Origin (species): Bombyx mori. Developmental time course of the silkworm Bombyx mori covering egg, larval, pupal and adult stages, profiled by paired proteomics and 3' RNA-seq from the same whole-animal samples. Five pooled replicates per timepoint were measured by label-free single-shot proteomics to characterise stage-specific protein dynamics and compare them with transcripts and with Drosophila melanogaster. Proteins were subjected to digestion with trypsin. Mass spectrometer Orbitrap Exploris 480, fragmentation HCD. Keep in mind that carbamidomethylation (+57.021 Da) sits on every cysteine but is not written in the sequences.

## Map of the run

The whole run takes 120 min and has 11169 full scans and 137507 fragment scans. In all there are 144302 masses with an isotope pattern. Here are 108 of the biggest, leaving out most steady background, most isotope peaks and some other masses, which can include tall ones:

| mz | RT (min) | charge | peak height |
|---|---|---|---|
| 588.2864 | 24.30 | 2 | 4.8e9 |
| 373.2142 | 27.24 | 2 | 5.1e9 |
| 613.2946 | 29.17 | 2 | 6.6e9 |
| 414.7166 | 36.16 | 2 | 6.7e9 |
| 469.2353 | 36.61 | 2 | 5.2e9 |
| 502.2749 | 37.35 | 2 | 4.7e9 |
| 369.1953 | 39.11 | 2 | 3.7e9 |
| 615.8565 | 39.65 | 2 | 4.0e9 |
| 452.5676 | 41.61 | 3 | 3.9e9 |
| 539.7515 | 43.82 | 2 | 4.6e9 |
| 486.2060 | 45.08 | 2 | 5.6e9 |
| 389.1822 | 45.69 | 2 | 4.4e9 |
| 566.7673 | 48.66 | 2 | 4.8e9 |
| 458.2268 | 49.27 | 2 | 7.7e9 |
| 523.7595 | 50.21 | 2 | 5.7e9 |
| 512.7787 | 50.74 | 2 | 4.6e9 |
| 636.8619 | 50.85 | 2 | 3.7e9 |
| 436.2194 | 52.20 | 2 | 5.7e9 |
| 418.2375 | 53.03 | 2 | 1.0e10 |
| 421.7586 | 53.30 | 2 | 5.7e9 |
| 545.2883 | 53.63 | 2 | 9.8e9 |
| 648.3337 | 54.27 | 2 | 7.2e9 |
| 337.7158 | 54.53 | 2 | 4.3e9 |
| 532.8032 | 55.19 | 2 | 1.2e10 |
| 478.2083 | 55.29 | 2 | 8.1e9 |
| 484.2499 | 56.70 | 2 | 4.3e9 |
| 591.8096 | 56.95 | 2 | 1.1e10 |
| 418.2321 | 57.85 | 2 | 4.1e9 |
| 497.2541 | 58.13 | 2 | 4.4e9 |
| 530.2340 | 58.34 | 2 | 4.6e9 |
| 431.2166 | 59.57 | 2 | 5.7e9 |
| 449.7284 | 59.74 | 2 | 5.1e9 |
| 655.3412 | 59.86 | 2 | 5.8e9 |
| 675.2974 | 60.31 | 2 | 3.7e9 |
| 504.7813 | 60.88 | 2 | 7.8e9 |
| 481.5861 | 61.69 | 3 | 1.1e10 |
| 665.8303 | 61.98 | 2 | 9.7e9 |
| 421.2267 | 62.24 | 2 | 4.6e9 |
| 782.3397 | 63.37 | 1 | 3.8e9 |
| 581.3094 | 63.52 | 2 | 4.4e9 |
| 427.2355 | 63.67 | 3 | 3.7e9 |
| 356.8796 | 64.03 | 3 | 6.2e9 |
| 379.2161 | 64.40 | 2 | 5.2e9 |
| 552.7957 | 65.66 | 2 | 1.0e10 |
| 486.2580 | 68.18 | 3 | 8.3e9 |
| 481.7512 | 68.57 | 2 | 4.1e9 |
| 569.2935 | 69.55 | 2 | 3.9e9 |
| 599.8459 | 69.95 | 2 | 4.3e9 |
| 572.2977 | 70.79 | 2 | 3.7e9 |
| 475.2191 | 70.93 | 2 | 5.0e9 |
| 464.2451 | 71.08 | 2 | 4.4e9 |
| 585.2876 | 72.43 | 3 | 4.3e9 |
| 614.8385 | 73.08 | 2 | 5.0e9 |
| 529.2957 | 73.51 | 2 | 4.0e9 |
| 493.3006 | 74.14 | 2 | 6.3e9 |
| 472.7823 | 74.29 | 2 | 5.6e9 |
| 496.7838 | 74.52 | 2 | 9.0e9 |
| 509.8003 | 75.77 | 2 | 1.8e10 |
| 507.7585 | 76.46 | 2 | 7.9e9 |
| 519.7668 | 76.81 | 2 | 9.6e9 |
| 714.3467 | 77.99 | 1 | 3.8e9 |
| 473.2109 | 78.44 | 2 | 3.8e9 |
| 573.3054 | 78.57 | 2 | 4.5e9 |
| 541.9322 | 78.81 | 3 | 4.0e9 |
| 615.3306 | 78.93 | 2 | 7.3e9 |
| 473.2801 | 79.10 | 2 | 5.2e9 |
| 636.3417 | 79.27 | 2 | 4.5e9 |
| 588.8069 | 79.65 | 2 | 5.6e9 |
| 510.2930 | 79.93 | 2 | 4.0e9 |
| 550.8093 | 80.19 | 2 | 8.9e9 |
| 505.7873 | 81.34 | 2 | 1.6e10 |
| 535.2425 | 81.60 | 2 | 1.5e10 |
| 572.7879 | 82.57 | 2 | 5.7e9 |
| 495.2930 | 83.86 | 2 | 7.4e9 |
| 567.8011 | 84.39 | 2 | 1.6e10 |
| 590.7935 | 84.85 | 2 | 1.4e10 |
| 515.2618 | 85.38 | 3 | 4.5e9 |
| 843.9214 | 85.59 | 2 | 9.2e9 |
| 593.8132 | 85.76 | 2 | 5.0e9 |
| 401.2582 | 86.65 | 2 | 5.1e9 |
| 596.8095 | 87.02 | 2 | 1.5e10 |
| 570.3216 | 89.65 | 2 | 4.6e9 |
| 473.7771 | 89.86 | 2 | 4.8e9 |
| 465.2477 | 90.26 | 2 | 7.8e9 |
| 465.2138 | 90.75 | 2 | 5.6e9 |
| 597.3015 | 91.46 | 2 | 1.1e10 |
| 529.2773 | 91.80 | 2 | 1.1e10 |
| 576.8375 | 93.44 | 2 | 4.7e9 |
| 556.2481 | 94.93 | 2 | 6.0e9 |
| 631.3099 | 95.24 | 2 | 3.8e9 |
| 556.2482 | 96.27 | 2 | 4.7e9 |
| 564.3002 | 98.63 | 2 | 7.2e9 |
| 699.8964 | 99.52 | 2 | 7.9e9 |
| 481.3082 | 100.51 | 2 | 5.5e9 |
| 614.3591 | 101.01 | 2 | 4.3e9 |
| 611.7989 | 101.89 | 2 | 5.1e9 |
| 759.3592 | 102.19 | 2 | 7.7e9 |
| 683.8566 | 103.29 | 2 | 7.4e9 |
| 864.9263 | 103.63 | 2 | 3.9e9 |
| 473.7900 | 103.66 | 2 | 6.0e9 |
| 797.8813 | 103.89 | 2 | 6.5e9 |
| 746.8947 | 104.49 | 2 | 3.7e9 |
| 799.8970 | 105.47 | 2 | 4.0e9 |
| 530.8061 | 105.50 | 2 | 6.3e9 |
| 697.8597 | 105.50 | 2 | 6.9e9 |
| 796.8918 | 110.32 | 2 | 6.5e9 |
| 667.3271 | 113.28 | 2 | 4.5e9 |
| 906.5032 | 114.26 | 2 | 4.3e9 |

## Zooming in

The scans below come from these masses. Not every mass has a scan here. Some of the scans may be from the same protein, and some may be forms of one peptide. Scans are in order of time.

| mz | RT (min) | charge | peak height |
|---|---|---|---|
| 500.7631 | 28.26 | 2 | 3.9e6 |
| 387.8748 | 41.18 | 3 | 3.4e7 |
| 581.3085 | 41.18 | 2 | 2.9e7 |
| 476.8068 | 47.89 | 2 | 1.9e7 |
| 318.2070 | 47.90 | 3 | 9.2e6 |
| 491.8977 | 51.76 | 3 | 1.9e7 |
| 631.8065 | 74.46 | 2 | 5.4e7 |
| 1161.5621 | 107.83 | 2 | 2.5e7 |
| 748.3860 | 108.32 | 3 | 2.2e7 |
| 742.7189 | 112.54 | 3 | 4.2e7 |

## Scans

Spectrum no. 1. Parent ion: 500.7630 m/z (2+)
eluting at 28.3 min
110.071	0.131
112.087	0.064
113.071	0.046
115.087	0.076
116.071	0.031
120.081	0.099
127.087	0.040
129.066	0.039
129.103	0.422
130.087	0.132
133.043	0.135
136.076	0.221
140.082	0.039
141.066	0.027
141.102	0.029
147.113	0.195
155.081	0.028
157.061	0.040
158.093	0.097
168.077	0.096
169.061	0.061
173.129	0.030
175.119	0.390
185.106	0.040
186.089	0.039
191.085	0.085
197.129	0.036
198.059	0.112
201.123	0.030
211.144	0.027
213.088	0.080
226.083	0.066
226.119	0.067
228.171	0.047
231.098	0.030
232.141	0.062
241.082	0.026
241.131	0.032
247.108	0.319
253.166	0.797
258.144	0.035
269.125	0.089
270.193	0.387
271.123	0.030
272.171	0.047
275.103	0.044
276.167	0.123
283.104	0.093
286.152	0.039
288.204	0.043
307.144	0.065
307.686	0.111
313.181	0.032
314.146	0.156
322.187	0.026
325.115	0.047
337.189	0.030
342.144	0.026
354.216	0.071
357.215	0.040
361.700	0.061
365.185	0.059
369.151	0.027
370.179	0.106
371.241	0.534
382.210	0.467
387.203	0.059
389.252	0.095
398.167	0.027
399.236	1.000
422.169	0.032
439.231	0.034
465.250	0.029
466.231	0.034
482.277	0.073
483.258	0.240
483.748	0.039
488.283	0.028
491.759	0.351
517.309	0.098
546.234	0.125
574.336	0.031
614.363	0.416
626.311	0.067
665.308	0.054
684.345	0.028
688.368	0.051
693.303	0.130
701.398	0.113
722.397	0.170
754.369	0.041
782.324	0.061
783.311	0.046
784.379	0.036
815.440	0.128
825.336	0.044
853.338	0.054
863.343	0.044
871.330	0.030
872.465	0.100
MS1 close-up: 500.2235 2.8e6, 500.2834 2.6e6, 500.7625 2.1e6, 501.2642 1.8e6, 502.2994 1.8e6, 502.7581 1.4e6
Candidate sequences: {"QGNSPQLTR": 0.99}
From: CLIP domain-containing serine protease HP8 (Q2VG86)
Fragment ions: imm(R-NH3) = 112.087, a2+ = 158.093, b2-H2O+ = 168.077, b2-NH3+ = 169.061, y1+ = 175.119, b2+ = 186.089, y2+ = 276.167, b3-NH3+ = 283.104, y5++ = 307.686, b4-H2O+ = 369.151, y3-H2O+ = 371.241, y3+ = 389.252, precursor-H2O++ = 491.759, y4+ = 517.309, y5+ = 614.363, y6+ = 701.398, y7+ = 815.440, y8+ = 872.465

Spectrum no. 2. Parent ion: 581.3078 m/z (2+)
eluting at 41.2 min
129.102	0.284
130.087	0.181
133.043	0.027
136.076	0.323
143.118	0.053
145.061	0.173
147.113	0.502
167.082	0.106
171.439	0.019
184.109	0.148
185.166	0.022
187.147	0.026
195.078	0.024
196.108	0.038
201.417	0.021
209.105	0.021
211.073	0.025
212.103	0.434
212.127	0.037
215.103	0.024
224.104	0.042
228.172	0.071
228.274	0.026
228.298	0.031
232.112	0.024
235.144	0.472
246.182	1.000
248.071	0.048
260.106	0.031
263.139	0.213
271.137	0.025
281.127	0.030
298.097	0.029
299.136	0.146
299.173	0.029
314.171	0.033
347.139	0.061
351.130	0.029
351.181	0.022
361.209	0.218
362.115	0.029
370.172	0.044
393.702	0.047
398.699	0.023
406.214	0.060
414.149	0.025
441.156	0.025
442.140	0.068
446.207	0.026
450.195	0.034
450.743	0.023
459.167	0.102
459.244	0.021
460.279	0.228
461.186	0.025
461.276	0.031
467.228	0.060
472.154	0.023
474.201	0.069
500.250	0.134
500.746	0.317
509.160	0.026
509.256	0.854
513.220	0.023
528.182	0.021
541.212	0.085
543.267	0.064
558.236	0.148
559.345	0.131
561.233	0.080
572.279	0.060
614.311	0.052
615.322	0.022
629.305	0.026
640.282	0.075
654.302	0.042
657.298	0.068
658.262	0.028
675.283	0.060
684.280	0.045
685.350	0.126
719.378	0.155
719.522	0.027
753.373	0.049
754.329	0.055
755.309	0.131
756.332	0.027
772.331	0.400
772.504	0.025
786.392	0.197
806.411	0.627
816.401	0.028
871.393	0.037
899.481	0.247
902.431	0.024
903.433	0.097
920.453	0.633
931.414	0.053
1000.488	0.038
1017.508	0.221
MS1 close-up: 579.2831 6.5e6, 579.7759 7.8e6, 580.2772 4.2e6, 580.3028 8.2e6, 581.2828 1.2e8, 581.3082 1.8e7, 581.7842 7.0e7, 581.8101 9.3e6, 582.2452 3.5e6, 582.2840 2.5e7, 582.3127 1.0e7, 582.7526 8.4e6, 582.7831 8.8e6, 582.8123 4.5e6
Candidate sequences: {"YVLTAAHCVK": 0.99}
From: CLIP domain-containing serine protease HP8 (Q2VG86)
Fragment ions: y1-H2O+ = 129.102, y1-NH3+ = 130.087, imm(C(cam)) = 133.043, imm(Y) = 136.076, y1+ = 147.113, y2-H2O+ = 228.172, a2+ = 235.144, y2+ = 246.182, b2+ = 263.139, y7++ = 393.702, y3+ = 406.214, y4+ = 543.267, y5+ = 614.311, y6+ = 685.350, y7+ = 786.392, y8+ = 899.481

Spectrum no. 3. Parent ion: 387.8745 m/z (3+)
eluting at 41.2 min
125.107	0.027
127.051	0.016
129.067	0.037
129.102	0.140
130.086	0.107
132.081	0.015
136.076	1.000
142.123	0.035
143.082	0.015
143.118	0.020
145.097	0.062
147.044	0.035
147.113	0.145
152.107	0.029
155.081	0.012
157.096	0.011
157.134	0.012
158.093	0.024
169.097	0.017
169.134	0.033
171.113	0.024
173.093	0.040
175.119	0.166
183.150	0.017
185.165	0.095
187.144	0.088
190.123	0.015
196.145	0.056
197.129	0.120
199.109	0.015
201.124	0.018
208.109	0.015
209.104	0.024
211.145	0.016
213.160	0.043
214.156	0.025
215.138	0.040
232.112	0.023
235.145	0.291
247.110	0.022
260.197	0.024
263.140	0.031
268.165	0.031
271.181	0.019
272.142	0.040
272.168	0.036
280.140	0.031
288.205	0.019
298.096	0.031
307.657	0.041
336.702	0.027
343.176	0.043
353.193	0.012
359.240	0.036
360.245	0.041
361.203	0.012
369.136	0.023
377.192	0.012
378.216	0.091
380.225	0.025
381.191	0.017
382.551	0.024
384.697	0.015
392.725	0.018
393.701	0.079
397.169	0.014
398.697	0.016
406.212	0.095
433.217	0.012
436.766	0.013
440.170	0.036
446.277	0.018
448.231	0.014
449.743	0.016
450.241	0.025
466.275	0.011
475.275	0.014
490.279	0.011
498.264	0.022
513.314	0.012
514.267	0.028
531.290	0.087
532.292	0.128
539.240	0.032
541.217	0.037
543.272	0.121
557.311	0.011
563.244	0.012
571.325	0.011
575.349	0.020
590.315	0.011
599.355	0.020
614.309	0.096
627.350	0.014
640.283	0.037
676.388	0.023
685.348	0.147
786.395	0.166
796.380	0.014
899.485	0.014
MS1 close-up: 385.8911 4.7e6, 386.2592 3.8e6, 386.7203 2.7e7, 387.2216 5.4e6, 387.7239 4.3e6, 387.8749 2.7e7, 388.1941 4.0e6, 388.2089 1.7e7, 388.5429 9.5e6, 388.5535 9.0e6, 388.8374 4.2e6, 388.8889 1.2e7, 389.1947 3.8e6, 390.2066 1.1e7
Same neutral mass as scan 2, at another charge and at about the same time. Recurring here: that scan's y1+, y3+, y4+, y5+, y6+, y7+, y7++ and y8+.
Candidate sequences: {"YVLTAAHCVK": 0.99}
From: CLIP domain-containing serine protease HP8 (Q2VG86)
Fragment ions: y1-H2O+ = 129.102, y1-NH3+ = 130.086, imm(Y) = 136.076, internal AA = 143.082, internal TA-CO = 145.097, y1+ = 147.113, internal TA-H2O = 155.081, internal TA = 173.093, internal VL-CO = 185.165, internal LT-CO = 187.144, internal LT-H2O = 197.129, internal AH = 209.104, internal VL = 213.160, internal LT = 215.138, a2+ = 235.145, b2+ = 263.140, y4++ = 272.142, internal AAH = 280.140, internal HC = 298.096, y5++ = 307.657, y6++ = 343.176, internal AHC = 369.136, internal TAAH = 381.191, y7-H2O++ = 384.697, y7++ = 393.701, internal HCV = 397.169, y3+ = 406.212, internal AAHC = 440.170, y8++ = 450.241, y4+ = 543.272, y5+ = 614.309, y6+ = 685.348, y7+ = 786.395, y8+ = 899.485

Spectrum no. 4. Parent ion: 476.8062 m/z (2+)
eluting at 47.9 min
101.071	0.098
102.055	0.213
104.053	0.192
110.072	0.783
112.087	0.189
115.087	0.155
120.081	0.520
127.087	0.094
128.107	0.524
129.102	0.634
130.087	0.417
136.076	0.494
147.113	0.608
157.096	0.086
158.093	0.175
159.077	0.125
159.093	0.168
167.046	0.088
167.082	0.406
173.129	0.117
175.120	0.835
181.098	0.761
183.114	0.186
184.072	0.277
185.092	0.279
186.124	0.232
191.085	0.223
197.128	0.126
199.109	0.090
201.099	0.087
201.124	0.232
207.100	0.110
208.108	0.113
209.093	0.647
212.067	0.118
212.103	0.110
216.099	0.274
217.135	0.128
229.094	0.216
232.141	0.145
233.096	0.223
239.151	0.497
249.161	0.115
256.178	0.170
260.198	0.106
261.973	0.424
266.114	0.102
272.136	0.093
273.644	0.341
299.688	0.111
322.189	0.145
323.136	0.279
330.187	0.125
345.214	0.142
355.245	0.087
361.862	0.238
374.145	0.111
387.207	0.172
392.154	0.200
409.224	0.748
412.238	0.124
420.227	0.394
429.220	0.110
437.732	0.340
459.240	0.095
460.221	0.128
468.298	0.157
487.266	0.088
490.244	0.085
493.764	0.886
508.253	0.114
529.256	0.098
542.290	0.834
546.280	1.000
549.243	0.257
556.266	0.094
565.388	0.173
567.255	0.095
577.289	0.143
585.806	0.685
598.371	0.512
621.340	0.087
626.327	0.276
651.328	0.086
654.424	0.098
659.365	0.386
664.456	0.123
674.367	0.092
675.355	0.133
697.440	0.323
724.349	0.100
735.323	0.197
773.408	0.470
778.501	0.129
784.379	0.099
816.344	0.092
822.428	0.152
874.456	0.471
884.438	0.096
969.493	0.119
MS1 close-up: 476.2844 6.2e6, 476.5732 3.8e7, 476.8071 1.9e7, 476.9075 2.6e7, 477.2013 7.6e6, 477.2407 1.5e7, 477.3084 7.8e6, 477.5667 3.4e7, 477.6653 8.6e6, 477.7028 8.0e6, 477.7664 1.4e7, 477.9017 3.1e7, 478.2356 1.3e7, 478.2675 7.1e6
Candidate sequences: {"VRVPIVNR": 0.90}
From: CLIP domain-containing serine protease HP8 (Q2VG86)
Fragment ions: imm(R-NH3) = 112.087, y1-NH3+ = 158.093, y1+ = 175.120, b2-NH3+ = 239.151, b2+ = 256.178, y2-NH3+ = 272.136, y5++ = 299.688, b3+ = 355.245, precursor-NH3++ = 468.298, b5+ = 565.388, y5+ = 598.371, b6+ = 664.456, y6+ = 697.440, b7+ = 778.501
Likely interfering peptide: EPNNVTNLHSFR, charge 3, m/z 476.57; its peaks: y2+ = 322.189, y3+ = 409.224, y4+ = 546.280, y5+ = 659.365, y6+ = 773.408, y7+ = 874.456

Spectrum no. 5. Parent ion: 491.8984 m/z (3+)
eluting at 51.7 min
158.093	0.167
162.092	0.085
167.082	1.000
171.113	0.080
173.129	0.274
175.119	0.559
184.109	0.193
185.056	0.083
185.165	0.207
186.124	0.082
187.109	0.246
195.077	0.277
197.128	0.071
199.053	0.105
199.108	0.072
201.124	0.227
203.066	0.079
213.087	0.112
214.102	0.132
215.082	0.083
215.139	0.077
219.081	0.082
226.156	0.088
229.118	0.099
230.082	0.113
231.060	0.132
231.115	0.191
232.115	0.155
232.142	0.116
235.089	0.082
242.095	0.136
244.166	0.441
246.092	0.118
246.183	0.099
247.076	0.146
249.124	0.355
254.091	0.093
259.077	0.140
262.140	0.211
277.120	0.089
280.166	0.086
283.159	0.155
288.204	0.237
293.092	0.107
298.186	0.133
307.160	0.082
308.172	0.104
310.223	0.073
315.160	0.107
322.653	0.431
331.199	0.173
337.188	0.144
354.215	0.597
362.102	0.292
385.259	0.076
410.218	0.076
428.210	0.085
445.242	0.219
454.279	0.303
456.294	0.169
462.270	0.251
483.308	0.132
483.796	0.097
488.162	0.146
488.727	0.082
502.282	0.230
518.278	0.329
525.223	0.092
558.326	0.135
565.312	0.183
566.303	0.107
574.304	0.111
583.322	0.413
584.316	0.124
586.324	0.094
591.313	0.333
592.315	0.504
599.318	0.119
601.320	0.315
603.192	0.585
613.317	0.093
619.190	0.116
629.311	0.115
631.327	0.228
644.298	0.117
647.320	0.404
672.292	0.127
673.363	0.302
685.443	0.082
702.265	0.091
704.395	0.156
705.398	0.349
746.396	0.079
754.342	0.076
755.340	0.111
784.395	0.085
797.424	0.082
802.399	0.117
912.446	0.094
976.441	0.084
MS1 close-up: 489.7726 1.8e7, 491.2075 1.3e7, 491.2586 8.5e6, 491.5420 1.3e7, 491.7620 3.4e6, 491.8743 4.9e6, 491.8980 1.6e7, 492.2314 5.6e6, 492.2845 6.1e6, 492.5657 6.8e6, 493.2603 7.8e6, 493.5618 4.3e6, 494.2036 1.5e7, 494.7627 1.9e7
Candidate sequences: {"GLHCGFEDLNSPK": 0.90}
From: CLIP domain-containing serine protease HP8 (Q2VG86)
Fragment ions: b2+ = 171.113, y2-H2O+ = 226.156, y2+ = 244.166, b3+ = 308.172, y3+ = 331.199, y4-NH3+ = 428.210, y4+ = 445.242, b5+ = 525.223, y5+ = 558.326, a6+ = 644.298, b6+ = 672.292, y6+ = 673.363, y7-H2O+ = 784.395, y7+ = 802.399

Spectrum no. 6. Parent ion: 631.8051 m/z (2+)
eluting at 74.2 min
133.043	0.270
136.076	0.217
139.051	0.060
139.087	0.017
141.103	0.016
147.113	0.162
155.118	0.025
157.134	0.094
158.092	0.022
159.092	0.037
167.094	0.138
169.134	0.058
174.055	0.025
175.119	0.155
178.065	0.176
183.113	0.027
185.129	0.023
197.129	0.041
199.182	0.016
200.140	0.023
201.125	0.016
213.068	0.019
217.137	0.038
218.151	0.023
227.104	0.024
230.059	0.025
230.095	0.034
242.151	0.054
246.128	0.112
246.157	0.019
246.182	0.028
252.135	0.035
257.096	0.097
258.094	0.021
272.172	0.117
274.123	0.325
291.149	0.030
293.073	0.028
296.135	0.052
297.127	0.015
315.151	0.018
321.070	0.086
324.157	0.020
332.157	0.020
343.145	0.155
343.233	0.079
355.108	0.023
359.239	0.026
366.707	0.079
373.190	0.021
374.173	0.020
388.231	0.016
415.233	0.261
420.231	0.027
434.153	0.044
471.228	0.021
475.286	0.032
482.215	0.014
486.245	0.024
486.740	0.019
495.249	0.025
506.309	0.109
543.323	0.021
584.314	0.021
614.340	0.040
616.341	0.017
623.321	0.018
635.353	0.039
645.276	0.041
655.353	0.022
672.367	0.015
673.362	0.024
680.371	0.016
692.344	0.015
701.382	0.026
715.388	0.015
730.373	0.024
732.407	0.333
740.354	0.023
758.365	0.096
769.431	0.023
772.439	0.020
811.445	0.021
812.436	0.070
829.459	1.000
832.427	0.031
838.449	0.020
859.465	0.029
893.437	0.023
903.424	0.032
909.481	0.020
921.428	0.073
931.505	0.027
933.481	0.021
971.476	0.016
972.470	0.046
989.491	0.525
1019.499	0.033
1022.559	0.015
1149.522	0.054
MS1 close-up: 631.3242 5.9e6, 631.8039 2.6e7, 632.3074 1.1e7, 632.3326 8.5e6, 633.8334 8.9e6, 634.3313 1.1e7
Candidate sequences: {"ICCPPEFLAR": 0.99}
From: CLIP domain-containing serine protease HP8 (Q2VG86)
Fragment ions: imm(C(cam)) = 133.043, internal LA-CO = 157.134, y1-NH3+ = 158.092, y1+ = 175.119, internal LA = 185.129, internal PE = 227.104, a2+ = 246.128, y2+ = 246.157, b2+ = 274.123, internal CC-CO = 293.073, internal CC = 321.070, internal PPE = 324.157, y3+ = 359.239, y6++ = 366.707, internal PEF = 374.173, y7++ = 415.233, b3+ = 434.153, internal PPEF = 471.228, y8-H2O++ = 486.245, y8-NH3++ = 486.740, y8++ = 495.249, y4+ = 506.309, y5+ = 635.353, y6+ = 732.407, y7-H2O+ = 811.445, y7-NH3+ = 812.436, y7+ = 829.459, y8-H2O+ = 971.476, y8-NH3+ = 972.470, y8+ = 989.491, y9+ = 1149.522

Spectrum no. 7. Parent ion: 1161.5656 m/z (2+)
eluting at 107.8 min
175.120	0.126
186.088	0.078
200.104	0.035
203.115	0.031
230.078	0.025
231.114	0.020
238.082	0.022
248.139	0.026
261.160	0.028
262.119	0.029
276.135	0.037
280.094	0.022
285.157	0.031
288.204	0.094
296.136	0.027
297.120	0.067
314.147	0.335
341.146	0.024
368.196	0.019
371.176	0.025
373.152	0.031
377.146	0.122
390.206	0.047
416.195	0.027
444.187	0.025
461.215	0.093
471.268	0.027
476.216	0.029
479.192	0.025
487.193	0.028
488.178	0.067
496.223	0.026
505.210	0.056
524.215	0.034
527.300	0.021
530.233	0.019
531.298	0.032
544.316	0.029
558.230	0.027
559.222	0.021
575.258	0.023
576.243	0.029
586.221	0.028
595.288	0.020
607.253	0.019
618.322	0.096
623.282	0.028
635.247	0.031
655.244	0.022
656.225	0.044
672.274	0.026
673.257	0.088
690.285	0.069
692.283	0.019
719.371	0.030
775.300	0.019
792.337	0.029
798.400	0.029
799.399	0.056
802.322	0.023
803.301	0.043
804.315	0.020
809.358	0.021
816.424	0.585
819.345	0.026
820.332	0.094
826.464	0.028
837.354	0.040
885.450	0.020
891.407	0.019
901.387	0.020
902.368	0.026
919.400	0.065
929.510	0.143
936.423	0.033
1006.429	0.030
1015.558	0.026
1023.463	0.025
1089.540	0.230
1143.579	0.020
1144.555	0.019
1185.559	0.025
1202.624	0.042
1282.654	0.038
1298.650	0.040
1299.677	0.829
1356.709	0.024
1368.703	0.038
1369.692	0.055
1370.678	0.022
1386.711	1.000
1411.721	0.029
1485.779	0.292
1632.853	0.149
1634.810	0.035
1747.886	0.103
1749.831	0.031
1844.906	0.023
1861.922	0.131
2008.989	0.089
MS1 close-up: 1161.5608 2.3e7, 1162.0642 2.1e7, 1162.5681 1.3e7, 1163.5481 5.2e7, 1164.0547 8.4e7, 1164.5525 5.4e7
Candidate sequences: {"NAQFNDFVSPICLPTSNELR": 0.99}
From: CLIP domain-containing serine protease HP8 (Q2VG86)
Fragment ions: y1+ = 175.120, b2+ = 186.088, internal AQ = 200.104, internal ND = 230.078, internal QF-CO = 248.139, internal FN = 262.119, internal QF = 276.135, y2+ = 288.204, b3-H2O+ = 296.136, b3-NH3+ = 297.120, b3+ = 314.147, internal PIC = 371.176, internal FND = 377.146, b4-NH3+ = 444.187, b4+ = 461.215, internal NDFV = 476.216, internal FNDF = 524.215, b5-NH3+ = 558.230, b5+ = 575.258, y5+ = 618.322, b6-H2O+ = 672.274, b6-NH3+ = 673.257, b6+ = 690.285, y6+ = 719.371, y7-NH3+ = 799.399, a7+ = 809.358, y7+ = 816.424, b7-H2O+ = 819.345, b7-NH3+ = 820.332, b7+ = 837.354, b8-NH3+ = 919.400, y8+ = 929.510, b8+ = 936.423, b9-NH3+ = 1006.429, b9+ = 1023.463, y9+ = 1089.540, y10+ = 1202.624, y11-NH3+ = 1282.654, y11+ = 1299.677, y12-H2O+ = 1368.703, y12-NH3+ = 1369.692, y12+ = 1386.711, y13+ = 1485.779, y14+ = 1632.853, y15+ = 1747.886, y16-NH3+ = 1844.906, y16+ = 1861.922, y17+ = 2008.989

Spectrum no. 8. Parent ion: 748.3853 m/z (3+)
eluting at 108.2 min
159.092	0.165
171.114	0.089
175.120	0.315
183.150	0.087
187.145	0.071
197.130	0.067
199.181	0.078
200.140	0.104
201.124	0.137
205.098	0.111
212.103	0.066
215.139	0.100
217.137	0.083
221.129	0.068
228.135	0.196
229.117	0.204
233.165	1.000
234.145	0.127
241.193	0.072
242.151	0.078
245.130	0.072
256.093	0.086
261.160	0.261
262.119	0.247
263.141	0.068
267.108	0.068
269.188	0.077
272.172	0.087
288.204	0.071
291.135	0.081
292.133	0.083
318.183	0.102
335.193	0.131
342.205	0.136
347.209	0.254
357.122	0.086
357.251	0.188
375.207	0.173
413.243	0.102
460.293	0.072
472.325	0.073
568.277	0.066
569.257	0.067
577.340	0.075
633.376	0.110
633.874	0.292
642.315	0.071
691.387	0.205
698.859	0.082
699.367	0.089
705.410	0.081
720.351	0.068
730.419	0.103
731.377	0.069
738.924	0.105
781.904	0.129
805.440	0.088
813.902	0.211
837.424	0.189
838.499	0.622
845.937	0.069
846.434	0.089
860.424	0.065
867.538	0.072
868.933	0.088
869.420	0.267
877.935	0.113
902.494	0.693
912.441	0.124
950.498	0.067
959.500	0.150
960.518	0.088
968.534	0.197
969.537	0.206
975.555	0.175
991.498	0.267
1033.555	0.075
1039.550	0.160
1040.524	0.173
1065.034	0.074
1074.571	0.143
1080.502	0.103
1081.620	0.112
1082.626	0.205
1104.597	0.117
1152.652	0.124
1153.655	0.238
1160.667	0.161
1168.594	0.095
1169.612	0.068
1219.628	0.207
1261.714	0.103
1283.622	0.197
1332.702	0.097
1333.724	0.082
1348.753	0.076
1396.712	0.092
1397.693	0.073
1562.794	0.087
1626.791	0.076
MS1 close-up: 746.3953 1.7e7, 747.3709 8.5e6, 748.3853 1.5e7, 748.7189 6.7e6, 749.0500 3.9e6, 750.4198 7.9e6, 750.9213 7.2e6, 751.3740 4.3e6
Candidate sequences: {"IFGGIQTEIDEHPWM[+15.9949]ALLR selected as M+1": 0.85, "IFGGIQTEIDEHPW[+15.9949]MALLR selected as M+1": 0.15}
From: CLIP domain-containing serine protease HP8 (Q2VG86)
Fragment ions (first sequence): imm(W) = 159.092, y1+ = 175.120, internal GGI = 228.135, a2+ = 233.165, b2+ = 261.160, internal FGG = 262.119, y2+ = 288.204, b3+ = 318.183, a4+ = 347.209, b4+ = 375.207, y4+ = 472.325, y10++ = 642.315, y11++ = 698.859, y11++ 13C = 699.367, y13-CH4SO++ = 781.904, y6+ = 805.440, y13++ = 813.902, y7-CH4SO+ = 838.499, y14-CH4SO++ = 845.937, b8+ = 846.434, y14-H2O++ = 868.933, y14-NH3++ = 869.420, y14++ = 877.935, y7+ = 902.494, b16-H2O++ = 912.441, y17-CH4SO++ = 959.500, y8-CH4SO+ = 975.555, y17++ = 991.498, y8+ = 1039.550, y18++ = 1065.034, y9-CH4SO+ = 1104.597, y9+ = 1168.594, y10-CH4SO+ = 1219.628, y10+ = 1283.622, y11-CH4SO+ = 1332.702, y11+ = 1396.712, y13-CH4SO+ = 1562.794, y13+ = 1626.791

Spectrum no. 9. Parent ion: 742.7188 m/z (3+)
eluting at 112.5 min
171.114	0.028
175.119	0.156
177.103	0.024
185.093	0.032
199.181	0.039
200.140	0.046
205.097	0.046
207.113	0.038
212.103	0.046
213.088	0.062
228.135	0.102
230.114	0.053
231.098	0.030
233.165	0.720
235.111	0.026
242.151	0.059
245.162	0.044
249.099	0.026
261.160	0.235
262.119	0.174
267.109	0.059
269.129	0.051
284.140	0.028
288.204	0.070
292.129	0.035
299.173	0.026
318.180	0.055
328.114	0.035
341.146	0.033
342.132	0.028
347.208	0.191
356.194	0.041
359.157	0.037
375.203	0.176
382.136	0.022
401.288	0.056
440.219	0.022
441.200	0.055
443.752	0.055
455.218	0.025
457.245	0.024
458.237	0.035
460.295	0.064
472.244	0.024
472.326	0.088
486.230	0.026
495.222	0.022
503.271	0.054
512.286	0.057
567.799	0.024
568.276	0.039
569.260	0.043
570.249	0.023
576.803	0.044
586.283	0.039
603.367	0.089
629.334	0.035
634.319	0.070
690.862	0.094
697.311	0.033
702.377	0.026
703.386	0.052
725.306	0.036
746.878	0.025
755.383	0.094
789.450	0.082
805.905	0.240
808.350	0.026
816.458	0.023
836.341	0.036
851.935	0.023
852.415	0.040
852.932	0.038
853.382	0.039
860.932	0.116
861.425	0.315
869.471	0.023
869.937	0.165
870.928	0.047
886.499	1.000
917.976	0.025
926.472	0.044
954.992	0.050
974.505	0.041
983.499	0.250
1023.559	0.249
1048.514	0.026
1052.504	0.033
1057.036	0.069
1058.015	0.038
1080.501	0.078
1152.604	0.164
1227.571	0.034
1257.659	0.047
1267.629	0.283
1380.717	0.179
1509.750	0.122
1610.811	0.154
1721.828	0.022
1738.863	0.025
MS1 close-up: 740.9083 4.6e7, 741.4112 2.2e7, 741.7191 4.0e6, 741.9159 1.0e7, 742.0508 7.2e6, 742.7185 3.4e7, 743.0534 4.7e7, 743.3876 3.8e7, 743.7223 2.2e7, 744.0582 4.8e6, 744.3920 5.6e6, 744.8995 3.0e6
Candidate sequences: {"IFGGIQTEIDEHPWMALLR": 0.99}
From: CLIP domain-containing serine protease HP8 (Q2VG86)
Fragment ions: internal GI = 171.114, y1+ = 175.119, internal FG-CO = 177.103, internal FG = 205.097, internal QT-H2O = 212.103, internal TE-H2O = 213.088, internal GGI = 228.135, internal QT = 230.114, internal TE = 231.098, a2+ = 233.165, internal IQ = 242.151, internal EH-H2O = 249.099, b2+ = 261.160, internal FGG = 262.119, internal EH = 267.109, internal PW = 284.140, y2+ = 288.204, internal GIQ = 299.173, b3+ = 318.180, internal QTE-H2O = 341.146, a4+ = 347.208, internal GGIQ = 356.194, internal QTE = 359.157, b4+ = 375.203, internal DEH = 382.136, y3+ = 401.288, y7++ = 443.752, internal IQTE = 472.244, y4+ = 472.326, internal IDEH = 495.222, y8++ = 512.286, y9-H2O++ = 567.799, y9++ = 576.803, y5+ = 603.367, y10++ = 634.319, y11++ = 690.862, y12++ = 755.383, y6+ = 789.450, y13++ = 805.905, y14-H2O++ = 860.932, y14-NH3++ = 861.425, y7-NH3+ = 869.471, y14++ = 869.937, y7+ = 886.499, y15++ = 926.472, y16++ = 954.992, y17-H2O++ = 974.505, y17++ = 983.499, y8+ = 1023.559, y18-NH3++ = 1048.514, y18++ = 1057.036, y9+ = 1152.604, y10+ = 1267.629, y11+ = 1380.717, y12+ = 1509.750, y13+ = 1610.811, y14-NH3+ = 1721.828, y14+ = 1738.863

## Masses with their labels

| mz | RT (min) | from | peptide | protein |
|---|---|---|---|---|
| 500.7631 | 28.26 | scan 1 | QGNSPQLTR | CLIP domain-containing serine protease HP8 (Q2VG86) |
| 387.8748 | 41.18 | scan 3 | YVLTAAHCVK | CLIP domain-containing serine protease HP8 (Q2VG86) |
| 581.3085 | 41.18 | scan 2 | YVLTAAHCVK | CLIP domain-containing serine protease HP8 (Q2VG86) |
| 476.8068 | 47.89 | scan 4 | VRVPIVNR | CLIP domain-containing serine protease HP8 (Q2VG86) |
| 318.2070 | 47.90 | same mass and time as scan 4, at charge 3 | VRVPIVNR | CLIP domain-containing serine protease HP8 (Q2VG86) |
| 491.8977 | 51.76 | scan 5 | GLHCGFEDLNSPK | CLIP domain-containing serine protease HP8 (Q2VG86) |
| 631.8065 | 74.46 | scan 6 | ICCPPEFLAR | CLIP domain-containing serine protease HP8 (Q2VG86) |
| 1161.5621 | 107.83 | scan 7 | NAQFNDFVSPICLPTSNELR | CLIP domain-containing serine protease HP8 (Q2VG86) |
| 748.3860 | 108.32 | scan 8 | IFGGIQTEIDEHPWM[+15.9949]ALLR selected as M+1 (site uncertain) | CLIP domain-containing serine protease HP8 (Q2VG86) |
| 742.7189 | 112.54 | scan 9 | IFGGIQTEIDEHPWMALLR | CLIP domain-containing serine protease HP8 (Q2VG86) |

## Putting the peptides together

- Scans 1, 2, 3, 4, 5, 6, 7, 8 and 9: 7 peptides of CLIP domain-containing serine protease HP8 (Q2VG86). These scans cover residues 48-56, 60-82, 113-131, 151-160, 228-247 and 276-283 of its 369 residues.